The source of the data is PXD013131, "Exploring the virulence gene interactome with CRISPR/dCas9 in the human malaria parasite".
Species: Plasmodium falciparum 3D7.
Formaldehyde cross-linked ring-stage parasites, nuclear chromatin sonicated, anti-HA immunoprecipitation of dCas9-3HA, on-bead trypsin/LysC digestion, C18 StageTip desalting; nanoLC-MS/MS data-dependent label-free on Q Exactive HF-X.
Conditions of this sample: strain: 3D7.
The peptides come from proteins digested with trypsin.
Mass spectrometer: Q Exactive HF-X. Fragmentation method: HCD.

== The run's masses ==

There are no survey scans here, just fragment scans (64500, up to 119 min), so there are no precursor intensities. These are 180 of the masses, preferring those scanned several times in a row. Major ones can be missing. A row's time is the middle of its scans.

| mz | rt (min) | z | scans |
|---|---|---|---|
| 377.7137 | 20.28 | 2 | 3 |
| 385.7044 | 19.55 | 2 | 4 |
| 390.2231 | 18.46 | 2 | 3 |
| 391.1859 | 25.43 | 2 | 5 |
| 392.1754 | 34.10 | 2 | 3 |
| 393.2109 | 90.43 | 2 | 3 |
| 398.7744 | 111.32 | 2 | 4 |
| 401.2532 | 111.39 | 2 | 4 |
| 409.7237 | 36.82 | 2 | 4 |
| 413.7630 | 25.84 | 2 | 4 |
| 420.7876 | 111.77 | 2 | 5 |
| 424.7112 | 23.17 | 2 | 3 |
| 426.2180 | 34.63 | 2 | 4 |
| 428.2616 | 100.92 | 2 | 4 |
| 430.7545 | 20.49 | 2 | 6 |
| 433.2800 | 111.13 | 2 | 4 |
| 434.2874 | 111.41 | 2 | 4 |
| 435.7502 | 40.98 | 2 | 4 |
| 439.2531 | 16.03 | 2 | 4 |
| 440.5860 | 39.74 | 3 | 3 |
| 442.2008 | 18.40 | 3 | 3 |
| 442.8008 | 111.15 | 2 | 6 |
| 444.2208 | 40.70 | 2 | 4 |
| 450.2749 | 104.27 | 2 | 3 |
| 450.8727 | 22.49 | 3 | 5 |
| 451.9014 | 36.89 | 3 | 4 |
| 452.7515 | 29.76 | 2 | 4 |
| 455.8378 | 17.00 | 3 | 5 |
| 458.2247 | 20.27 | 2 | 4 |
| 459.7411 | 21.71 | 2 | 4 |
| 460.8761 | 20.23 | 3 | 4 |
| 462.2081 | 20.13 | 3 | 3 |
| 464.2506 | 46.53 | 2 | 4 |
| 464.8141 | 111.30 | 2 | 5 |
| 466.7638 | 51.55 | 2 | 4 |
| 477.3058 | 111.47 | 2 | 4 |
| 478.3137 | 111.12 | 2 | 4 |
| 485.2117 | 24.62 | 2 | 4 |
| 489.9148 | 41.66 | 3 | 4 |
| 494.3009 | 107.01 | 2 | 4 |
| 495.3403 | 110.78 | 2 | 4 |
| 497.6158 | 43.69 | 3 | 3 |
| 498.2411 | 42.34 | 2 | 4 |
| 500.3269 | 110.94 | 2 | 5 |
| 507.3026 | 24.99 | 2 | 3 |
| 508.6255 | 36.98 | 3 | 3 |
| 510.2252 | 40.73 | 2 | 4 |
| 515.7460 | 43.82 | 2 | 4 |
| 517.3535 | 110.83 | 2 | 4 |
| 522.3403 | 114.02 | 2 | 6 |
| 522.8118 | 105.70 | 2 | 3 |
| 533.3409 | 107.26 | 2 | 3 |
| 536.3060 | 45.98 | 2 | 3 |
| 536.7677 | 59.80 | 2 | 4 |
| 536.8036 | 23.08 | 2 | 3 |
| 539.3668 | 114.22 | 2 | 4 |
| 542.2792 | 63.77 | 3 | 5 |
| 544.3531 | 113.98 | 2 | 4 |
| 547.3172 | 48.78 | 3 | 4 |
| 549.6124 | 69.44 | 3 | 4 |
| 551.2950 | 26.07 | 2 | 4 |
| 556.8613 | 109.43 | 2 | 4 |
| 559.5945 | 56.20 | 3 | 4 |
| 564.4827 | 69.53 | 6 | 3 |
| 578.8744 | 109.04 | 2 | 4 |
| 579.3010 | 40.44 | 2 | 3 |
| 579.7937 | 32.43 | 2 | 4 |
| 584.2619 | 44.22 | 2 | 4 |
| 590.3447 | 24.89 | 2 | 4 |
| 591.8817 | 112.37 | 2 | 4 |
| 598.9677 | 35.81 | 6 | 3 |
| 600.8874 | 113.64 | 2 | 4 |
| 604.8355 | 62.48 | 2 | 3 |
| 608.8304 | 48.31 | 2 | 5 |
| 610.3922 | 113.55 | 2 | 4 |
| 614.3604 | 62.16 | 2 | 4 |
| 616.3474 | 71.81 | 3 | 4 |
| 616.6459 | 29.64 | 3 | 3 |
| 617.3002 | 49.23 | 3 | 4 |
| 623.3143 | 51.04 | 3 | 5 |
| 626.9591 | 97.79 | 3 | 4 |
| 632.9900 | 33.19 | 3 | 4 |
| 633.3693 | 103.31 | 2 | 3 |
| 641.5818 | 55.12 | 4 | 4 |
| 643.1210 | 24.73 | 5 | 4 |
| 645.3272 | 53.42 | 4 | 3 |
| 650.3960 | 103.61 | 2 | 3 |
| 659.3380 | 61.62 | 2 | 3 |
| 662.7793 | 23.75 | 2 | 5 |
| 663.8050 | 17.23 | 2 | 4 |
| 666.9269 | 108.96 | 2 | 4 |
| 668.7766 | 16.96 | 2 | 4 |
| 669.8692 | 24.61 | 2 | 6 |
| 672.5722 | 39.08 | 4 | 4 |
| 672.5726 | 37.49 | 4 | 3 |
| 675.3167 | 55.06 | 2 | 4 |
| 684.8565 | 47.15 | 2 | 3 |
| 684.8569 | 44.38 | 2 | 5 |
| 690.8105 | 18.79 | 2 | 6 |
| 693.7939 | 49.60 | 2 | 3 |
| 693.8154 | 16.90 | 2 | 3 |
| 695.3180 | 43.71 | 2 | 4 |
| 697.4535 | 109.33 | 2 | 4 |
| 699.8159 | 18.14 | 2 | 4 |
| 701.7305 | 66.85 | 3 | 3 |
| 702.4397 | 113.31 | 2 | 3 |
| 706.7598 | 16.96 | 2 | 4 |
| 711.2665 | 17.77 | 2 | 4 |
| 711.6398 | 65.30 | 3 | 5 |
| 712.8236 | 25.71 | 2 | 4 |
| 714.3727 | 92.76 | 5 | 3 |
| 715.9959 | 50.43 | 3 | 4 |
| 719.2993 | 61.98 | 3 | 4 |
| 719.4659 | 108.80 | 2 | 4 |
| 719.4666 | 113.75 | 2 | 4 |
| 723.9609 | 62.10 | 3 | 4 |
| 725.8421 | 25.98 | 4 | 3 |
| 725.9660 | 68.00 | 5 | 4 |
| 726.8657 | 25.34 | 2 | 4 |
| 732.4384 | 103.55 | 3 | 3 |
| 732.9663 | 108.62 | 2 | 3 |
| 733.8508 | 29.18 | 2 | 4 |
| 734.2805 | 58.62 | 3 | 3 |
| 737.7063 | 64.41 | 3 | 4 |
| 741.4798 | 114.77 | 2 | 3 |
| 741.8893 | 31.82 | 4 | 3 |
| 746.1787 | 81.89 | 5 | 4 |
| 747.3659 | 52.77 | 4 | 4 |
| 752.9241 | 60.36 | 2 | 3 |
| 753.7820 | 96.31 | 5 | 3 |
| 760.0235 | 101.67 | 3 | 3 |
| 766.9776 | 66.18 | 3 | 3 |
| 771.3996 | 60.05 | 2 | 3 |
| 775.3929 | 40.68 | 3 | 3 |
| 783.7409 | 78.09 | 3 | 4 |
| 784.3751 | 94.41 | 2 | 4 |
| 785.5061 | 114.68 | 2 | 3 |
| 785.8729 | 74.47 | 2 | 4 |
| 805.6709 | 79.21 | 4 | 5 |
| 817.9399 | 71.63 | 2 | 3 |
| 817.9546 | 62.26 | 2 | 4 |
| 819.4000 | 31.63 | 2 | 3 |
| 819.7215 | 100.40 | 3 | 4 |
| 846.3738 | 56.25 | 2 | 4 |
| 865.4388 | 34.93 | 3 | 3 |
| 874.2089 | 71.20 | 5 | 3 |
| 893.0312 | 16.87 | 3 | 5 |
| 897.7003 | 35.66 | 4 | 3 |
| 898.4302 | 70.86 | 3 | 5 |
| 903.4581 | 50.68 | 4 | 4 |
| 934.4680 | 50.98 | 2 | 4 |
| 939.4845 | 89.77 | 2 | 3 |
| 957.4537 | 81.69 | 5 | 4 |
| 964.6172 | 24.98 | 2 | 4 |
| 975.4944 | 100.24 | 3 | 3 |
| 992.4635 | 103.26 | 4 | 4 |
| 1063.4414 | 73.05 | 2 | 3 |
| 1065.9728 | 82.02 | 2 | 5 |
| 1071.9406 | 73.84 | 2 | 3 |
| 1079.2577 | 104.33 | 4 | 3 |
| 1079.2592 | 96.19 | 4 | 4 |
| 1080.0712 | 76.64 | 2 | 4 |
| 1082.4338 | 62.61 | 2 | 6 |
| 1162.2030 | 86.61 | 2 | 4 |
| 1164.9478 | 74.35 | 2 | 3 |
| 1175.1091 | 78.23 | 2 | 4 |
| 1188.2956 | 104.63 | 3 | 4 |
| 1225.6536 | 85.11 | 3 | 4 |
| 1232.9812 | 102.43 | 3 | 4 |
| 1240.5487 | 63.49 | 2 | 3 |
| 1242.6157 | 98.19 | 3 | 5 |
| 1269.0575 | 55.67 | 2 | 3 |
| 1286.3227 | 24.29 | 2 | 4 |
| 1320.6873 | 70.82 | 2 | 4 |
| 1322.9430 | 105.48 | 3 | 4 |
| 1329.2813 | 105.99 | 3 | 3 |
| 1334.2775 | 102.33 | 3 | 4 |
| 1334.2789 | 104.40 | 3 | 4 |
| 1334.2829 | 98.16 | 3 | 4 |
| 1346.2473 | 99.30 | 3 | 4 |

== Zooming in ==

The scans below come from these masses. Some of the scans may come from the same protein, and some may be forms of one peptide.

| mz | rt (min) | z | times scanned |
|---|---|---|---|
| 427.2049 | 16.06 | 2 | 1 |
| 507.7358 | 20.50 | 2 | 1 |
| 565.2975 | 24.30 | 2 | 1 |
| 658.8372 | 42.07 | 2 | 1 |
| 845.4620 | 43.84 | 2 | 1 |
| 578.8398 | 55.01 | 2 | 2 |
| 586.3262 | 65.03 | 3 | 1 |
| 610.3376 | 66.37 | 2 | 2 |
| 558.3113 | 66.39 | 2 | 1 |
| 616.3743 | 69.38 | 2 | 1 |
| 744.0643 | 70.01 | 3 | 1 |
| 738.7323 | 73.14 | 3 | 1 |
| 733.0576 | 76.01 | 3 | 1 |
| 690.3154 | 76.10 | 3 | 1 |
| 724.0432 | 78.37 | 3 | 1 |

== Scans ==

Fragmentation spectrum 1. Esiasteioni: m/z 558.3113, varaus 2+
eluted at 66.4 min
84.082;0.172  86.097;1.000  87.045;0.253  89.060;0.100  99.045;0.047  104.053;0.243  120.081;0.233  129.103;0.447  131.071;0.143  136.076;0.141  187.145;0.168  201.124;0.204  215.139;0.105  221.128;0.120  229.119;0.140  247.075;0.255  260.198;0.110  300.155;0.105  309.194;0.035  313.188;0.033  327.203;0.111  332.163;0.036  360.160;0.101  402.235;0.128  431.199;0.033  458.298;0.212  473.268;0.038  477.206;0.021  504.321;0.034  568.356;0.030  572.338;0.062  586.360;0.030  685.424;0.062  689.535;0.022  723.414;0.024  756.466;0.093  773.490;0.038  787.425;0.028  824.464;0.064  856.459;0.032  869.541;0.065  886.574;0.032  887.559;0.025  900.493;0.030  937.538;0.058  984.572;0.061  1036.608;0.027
Match: MDLALNPTKL, 0.99
Fragment matches:
84.082	immonium K-NH3
86.097	immonium L/I
104.053	immonium M
201.124	int(DL-CO)
229.119	int(DL)
247.075	b2+
260.198	y2+
300.155	int(DLA)
309.194	int(PTK-H2O)
327.203	int(PTK)
332.163	a3+
360.160	b3+
431.199	b4+
458.298	y4+
572.338	y5+
685.424	y6+
756.466	y7+
869.541	y8+
984.572	y9+

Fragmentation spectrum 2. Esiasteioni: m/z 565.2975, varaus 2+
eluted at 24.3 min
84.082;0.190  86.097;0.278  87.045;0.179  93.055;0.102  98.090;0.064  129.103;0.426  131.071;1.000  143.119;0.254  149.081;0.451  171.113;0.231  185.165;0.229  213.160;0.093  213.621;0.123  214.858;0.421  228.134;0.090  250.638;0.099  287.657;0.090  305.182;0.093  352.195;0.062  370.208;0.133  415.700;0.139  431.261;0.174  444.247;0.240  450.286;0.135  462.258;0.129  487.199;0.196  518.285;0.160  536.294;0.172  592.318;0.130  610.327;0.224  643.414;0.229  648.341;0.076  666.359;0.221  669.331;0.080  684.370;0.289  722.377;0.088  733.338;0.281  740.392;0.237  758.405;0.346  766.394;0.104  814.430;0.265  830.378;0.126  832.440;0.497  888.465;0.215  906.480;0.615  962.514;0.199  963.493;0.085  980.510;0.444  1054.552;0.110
Match: not identified

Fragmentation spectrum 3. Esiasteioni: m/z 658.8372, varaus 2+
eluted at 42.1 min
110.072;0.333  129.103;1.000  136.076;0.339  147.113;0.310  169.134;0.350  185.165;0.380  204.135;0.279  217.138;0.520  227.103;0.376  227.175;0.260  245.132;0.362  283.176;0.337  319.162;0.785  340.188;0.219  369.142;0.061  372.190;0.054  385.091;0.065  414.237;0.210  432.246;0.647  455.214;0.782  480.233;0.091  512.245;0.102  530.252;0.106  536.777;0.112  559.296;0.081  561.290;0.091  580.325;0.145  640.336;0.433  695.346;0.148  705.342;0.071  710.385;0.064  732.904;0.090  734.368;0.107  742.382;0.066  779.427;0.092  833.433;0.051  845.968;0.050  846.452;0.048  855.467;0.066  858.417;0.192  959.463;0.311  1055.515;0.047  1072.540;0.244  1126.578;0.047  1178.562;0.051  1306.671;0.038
Match: LMLTYDYNKR, 0.99
Fragment matches:
136.076	immonium Y
217.138	a2+
245.132	b2+
480.233	y7++
536.777	y8++
580.325	y4+
695.346	y5+
858.417	y6+
959.463	y7+
1055.515	y8-NH3+
1072.540	y8+

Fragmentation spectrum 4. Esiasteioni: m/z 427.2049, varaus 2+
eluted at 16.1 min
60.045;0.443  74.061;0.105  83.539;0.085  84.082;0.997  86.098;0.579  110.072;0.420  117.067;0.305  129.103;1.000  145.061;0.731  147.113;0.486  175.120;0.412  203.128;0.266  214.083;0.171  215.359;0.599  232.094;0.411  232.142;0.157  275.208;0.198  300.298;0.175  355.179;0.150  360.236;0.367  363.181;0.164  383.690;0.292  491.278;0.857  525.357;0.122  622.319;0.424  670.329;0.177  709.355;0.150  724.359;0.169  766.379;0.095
Match: SGSMMGRK, 0.99
Fragment matches:
60.045	a1+
84.082	immonium K-NH3
117.067	a2+
129.103	y1-H2O+
145.061	b2+
147.113	y1+
214.083	b3-H2O+
232.094	b3+
355.179	y6++
360.236	y3+
383.690	y7++
491.278	y4+
622.319	y5+
709.355	y6+
766.379	y7+

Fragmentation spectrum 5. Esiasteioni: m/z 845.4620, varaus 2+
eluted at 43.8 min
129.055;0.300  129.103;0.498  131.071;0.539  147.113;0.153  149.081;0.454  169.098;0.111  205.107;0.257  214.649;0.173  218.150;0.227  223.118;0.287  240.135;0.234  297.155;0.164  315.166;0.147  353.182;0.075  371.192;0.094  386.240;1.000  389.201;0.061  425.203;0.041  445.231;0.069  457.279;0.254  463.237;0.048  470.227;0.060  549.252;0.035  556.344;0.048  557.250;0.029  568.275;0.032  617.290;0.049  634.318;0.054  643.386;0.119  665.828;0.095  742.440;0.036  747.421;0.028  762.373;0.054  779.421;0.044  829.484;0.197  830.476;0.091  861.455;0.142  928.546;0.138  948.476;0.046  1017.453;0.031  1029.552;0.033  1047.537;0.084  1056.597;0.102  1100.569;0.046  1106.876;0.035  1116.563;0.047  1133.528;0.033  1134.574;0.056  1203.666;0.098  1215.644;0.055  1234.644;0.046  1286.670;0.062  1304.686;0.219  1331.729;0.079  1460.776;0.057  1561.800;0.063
Match: KTEQFQVSVSVAPAAK, 0.99
Fragment matches:
129.103	y1-H2O+
147.113	y1+
169.098	int(AP)
218.150	y2+
240.135	int(APA)
297.155	int(QVS-H2O)
315.166	int(QVS)
386.240	y4+
457.279	y5+
470.227	b4-NH3+
556.344	y6+
617.290	b5-NH3+
634.318	b5+
643.386	y7+
742.440	y8+
762.373	b6+
829.484	y9+
861.455	b7+
928.546	y10+
948.476	b8+
1029.552	b9-H2O+
1047.537	b9+
1056.597	y11+
1116.563	b10-H2O+
1134.574	b10+
1203.666	y12+
1215.644	b11-H2O+
1286.670	b12-H2O+
1304.686	b12+
1331.729	y13+
1460.776	y14+
1561.800	y15+

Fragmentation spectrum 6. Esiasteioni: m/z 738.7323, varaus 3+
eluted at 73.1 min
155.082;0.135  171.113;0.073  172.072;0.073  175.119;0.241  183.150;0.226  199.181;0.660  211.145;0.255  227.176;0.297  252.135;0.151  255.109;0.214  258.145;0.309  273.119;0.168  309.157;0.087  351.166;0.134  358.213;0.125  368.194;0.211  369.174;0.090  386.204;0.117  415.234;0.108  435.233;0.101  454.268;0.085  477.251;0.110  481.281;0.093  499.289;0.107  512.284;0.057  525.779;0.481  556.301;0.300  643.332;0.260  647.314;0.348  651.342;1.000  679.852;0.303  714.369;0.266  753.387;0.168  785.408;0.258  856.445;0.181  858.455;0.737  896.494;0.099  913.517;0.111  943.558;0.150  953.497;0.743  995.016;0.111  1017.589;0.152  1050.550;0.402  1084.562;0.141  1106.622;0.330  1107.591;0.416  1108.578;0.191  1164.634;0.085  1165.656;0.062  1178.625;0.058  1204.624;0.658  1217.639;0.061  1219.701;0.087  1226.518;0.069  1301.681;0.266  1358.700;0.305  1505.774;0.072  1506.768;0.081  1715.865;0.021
Match: LLNGTPLFGPPGPPAAASPFHR, 0.99
Fragment matches:
155.082	int(GP)
172.072	int(NG)
175.119	y1+
183.150	int(PL-CO)
199.181	a2+
211.145	int(PL)
227.176	b2+
252.135	int(GPP)
255.109	int(NGT-H2O)
273.119	int(NGT)
309.157	int(GPPG)
358.213	int(PLF)
386.204	int(LNGT)
415.234	int(PLFG)
477.251	y9++
481.281	b5-H2O+
499.289	b5+
512.284	int(PLFGP)
525.779	y10++
556.301	y4+
643.332	y5+
651.342	y13++
679.852	y14++
714.369	y6+
753.387	y15++
785.408	y7+
856.445	y8+
858.455	y17++
896.494	b9-NH3+
913.517	b9+
953.497	y9+
1050.550	y10+
1107.591	p++
1164.634	b12+
1204.624	y12+
1301.681	y13+
1358.700	y14+
1505.774	y15+
1506.768	y15+ isotope

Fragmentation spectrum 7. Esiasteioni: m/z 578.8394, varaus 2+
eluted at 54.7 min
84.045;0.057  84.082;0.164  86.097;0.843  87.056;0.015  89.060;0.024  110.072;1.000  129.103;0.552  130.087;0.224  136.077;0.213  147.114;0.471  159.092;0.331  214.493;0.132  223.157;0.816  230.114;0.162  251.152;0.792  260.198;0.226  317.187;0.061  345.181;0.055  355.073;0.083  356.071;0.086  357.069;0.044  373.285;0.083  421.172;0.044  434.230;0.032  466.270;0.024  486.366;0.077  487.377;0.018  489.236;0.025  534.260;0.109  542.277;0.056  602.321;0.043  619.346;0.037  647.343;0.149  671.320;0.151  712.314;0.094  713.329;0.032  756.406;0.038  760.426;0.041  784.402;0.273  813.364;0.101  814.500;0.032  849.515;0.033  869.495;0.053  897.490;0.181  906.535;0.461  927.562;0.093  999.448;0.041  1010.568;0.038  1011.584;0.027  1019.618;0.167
Match: HLGAYELLLK, 0.99
Fragment matches:
84.045	immonium E-H2O
84.082	immonium K-NH3
86.097	immonium L/I
110.072	immonium H
129.103	y1-H2O+
130.087	y1-NH3+
136.077	immonium Y
147.114	y1+
223.157	a2+
251.152	b2+
260.198	y2+
373.285	y3+
421.172	int(GAYE)
486.366	y4+
542.277	b5+
671.320	b6+
756.406	a7+
784.402	b7+
849.515	y7+
869.495	a8+
897.490	b8+
906.535	y8+
1010.568	b9+
1019.618	y9+

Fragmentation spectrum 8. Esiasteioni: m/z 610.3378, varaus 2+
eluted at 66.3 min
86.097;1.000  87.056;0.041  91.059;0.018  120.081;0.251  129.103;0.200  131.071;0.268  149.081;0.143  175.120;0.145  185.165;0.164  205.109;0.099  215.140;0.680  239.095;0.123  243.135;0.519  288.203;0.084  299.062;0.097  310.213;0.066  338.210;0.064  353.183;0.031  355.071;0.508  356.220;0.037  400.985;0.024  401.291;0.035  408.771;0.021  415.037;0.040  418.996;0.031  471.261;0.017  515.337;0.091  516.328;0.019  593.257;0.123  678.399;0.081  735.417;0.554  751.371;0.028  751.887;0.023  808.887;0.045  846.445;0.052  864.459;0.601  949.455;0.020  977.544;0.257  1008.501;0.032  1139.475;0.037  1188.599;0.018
Match: ELIEGYNILR, 0.99
Fragment matches:
86.097	immonium L/I
87.056	immonium N
175.120	y1+
215.140	a2+
243.135	b2+
288.203	y2+
338.210	b3-H2O+
356.220	b3+
401.291	y3+
515.337	y4+
678.399	y5+
735.417	y6+
846.445	y7-H2O+
864.459	y7+
977.544	y8+

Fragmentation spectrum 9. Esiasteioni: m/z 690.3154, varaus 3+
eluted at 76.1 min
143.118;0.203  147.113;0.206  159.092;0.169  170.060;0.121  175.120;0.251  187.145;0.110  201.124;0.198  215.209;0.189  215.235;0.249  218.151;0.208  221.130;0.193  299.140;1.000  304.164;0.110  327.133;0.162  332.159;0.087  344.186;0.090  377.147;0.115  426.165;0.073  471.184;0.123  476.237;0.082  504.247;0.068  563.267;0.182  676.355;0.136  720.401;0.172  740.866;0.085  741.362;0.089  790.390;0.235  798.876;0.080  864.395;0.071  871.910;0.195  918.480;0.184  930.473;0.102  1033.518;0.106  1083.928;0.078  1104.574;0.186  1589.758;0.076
Match: YYFDFNDWKNISEEAK, 0.99
Fragment matches:
147.113	y1+
159.092	immonium W
201.124	y2-NH3+
218.151	y2+
299.140	a2+
327.133	b2+
377.147	int(DFN)
426.165	int(YFD)
476.237	y4+
563.267	y5+
676.355	y6+
740.866	y12++
741.362	y12++ isotope
871.910	y14++
1104.574	y9+

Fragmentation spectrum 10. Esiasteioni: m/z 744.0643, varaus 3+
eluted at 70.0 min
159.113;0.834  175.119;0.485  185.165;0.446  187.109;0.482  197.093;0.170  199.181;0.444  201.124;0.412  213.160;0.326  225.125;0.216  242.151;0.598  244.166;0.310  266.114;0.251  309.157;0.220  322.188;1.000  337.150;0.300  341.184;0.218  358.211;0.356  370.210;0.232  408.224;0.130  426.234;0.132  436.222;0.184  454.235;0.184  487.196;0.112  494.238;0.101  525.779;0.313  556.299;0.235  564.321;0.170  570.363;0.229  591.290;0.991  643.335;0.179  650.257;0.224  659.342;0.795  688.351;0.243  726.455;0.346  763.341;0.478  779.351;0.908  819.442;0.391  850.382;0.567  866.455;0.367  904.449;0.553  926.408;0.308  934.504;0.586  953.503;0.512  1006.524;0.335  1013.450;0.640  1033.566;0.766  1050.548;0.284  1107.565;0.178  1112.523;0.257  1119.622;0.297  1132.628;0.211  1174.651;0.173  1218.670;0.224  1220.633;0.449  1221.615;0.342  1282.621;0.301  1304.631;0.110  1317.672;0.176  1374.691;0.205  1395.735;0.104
Match: LLNGTPLFGPP[Oxidation]GPPAAASPFHR, 0.40
Fragment matches:
175.119	y1+
199.181	a2+
358.211	int(PLF)
408.224	int(PPAAA)
436.222	int(P[Oxidation]GPPA)
525.779	y10++
556.299	y4+
643.335	y5+
659.342	y13++
866.455	y17++
953.503	y9+
1050.548	y10+
1107.565	y11+
1220.633	y12+
1317.672	y13+
1374.691	y14+

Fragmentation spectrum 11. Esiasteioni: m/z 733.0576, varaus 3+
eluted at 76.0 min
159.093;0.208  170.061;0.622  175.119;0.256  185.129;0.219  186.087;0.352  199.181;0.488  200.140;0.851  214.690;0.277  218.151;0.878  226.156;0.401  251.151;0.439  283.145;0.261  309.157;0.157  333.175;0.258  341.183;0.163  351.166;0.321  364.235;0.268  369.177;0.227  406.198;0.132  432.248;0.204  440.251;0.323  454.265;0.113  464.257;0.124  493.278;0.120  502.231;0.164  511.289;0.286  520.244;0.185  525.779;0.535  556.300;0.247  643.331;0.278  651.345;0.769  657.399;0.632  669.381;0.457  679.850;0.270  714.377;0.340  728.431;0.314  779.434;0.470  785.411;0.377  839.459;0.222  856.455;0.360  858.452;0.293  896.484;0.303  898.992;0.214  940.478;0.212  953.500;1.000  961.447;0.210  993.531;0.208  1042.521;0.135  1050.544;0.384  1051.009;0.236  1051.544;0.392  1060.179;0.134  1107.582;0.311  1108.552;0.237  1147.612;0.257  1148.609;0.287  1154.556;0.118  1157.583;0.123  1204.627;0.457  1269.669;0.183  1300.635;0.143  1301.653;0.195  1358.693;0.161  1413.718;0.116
Compared with scan 6, this peptide measures about 17.02 Da lighter. The peaks in common include scan 6's y10+, y10++, y12+, y13+, y13++, y14+, y14++ and y17++. Shifted by that mass: that scan's b9+ to 896.484, b12+ to 1147.612.
Match: LLN[Ammonia-loss]GTPLFGPPGPPAAASPFHR, 0.70
Fragment matches:
175.119	y1+
199.181	a2+
309.157	int(GPPG)
369.177	int(LN[Ammonia-loss]GT)
464.257	b5-H2O+
525.779	y10++
556.300	y4+
643.331	y5+
651.345	y13++
679.850	y14++
714.377	y6+
785.411	y7+
839.459	b8+
856.455	y8+
858.452	y17++
896.484	b9+
953.500	y9+
993.531	b10+
1042.521	y21++
1050.544	y10+
1051.544	y10+ isotope
1107.582	y11+
1147.612	b12+
1148.609	b12+ isotope
1204.627	y12+
1301.653	y13+
1358.693	y14+

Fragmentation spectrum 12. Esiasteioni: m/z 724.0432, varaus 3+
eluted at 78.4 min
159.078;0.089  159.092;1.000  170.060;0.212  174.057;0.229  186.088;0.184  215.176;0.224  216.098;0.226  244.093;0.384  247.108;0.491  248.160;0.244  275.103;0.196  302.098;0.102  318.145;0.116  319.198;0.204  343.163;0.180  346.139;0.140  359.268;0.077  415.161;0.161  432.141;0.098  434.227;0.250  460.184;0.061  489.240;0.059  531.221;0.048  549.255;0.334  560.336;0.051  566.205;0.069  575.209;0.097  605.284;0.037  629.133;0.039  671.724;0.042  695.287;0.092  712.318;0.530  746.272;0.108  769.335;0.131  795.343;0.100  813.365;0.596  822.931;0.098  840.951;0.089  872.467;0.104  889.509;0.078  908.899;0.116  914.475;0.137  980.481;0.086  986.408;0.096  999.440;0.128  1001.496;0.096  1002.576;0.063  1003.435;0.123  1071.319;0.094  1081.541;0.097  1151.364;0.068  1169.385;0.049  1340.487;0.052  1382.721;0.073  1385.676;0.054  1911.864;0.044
Match: NEVFNALNEHLESISNIVK, 0.90
Fragment matches:
216.098	a2+
244.093	b2+
343.163	b3+
359.268	y3+
560.336	y5+
840.951	y15++
872.467	y8-NH3+
889.509	y8+
914.475	y16++
1002.576	y9+
1382.721	y12+

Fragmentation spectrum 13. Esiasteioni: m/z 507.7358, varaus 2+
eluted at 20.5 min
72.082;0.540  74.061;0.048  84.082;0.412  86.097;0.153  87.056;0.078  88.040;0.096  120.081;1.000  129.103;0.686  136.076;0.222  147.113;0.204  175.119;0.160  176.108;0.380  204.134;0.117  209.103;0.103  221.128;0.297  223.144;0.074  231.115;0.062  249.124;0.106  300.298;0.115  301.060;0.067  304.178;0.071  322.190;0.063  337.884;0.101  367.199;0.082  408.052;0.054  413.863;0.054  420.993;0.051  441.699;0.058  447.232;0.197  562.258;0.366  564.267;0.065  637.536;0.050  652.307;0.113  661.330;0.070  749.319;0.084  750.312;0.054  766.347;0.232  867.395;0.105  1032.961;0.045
Match: FTNGNNYGK, 0.99
Fragment matches:
74.061	immonium T
84.082	immonium K-NH3
87.056	immonium N
120.081	immonium F
129.103	y1-H2O+
136.076	immonium Y
147.113	y1+
204.134	y2+
221.128	a2+
231.115	b2-H2O+
249.124	b2+
367.199	y3+
652.307	y6+
749.319	y7-NH3+
766.347	y7+
867.395	y8+

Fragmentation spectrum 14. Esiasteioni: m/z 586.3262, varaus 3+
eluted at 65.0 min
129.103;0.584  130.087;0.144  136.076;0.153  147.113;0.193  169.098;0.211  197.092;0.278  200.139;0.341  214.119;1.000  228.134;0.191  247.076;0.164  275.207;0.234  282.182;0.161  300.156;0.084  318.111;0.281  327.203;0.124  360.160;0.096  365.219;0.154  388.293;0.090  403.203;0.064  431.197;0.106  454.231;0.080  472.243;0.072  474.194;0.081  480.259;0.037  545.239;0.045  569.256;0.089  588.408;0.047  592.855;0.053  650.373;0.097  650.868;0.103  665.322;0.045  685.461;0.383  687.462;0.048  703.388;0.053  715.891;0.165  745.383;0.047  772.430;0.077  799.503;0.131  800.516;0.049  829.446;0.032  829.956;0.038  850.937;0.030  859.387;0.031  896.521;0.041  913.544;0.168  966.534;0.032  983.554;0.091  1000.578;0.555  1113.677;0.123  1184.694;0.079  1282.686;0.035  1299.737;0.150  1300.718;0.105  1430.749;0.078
Match: VNIMDALSNNPSLIKK, 0.99
Fragment matches:
129.103	y1-H2O+
130.087	y1-NH3+
147.113	y1+
197.092	b2-NH3+
200.139	int(NI-CO)
214.119	b2+
228.134	int(NI)
247.076	int(MD)
275.207	y2+
300.156	int(DAL)
318.111	int(MDA)
327.203	b3+
360.160	int(IMD)
388.293	y3+
431.197	int(IMDA)
588.408	y5+
592.855	y11++
650.373	y12++
650.868	y12++ isotope
685.461	y6+
715.891	y13++
772.430	y14++
799.503	y7+
829.446	y15++
896.521	y8-NH3+
913.544	y8+
983.554	y9-NH3+
1000.578	y9+
1113.677	y10+
1184.694	y11+
1282.686	y12-NH3+
1299.737	y12+

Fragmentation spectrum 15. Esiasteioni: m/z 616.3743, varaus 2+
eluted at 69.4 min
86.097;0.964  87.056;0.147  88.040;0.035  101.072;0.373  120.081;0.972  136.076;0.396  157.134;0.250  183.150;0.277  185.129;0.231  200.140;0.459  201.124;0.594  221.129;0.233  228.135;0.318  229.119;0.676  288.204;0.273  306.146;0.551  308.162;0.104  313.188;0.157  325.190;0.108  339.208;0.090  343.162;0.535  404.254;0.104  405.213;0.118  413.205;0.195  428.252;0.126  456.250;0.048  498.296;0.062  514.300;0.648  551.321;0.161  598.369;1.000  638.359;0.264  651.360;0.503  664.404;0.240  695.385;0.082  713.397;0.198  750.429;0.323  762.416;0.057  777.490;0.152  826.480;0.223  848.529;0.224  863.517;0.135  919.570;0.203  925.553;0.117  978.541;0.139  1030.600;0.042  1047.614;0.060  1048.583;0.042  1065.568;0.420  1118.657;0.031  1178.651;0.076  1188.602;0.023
Match: LAQAAILFIGSK, 0.99
Fragment matches:
86.097	immonium L/I
101.072	immonium Q
120.081	immonium F
157.134	a2+
185.129	b2+
313.188	b3+
404.254	y4+
405.213	int(FIGS)
551.321	y5+
664.404	y6+
777.490	y7+
848.529	y8+
919.570	y9+
1030.600	y10-NH3+
1047.614	y10+
1118.657	y11+

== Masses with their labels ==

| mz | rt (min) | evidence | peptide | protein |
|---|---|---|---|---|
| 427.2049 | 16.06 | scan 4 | SGSMMGRK | ITIH4 of Bos taurus, a contaminant |
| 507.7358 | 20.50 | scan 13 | FTNGNNYGK | CDPK1 |
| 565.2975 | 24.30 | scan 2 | unknown | - |
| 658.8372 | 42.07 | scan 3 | LMLTYDYNKR | CDPK1 |
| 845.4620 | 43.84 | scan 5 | KTEQFQVSVSVAPAAK | ITIH4 of Bos taurus, a contaminant |
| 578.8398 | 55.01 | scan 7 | HLGAYELLLK | ITIH4 of Bos taurus, a contaminant |
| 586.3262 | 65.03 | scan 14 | VNIMDALSNNPSLIKK | MSP7-like protein (Q8IDY3) |
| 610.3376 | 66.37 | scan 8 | ELIEGYNILR | CDPK1 |
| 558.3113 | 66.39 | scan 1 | MDLALNPTKL | MSP7-like protein (Q8IDY3) |
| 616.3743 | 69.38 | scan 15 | LAQAAILFIGSK | CDPK1 |
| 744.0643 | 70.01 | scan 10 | LLNGTPLFGPP[Oxidation]GPPAAASPFHR (only a guess) | ITIH4 of Bos taurus, a contaminant, if the peptide is right |
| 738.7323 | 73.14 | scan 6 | LLNGTPLFGPPGPPAAASPFHR | ITIH4 of Bos taurus, a contaminant |
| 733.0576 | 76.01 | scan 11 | LLN[Ammonia-loss]GTPLFGPPGPPAAASPFHR (uncertain) | ITIH4 of Bos taurus, a contaminant, if the peptide is right |
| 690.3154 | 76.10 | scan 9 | YYFDFNDWKNISEEAK | CDPK1 |
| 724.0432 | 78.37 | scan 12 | NEVFNALNEHLESISNIVK | MSP7-like protein (Q8IDY3) |

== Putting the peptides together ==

- Scans 1, 12 and 14: 3 peptides of MSP7-like protein (PF3D7_1334500, Q8IDY3). These scans cover residues 37-71 and 584-593 of its 593 residues.
- Scans 3, 8, 9, 13 and 15: 5 peptides of Calcium-dependent protein kinase 1 (CDPK1, P62344). These scans cover residues 19-27, 284-299, 304-313, 356-367 and 396-405 of its 524 residues.
- Scans 4, 5, 6 and 7: 4 peptides of Inter-alpha-trypsin inhibitor heavy chain H4 (ITIH4, Q3T052, Bos taurus), a common contaminant. These scans cover residues 125-140, 154-163, 283-290 and 644-665 of its 916 residues. Scans 10 and 11 may belong here too.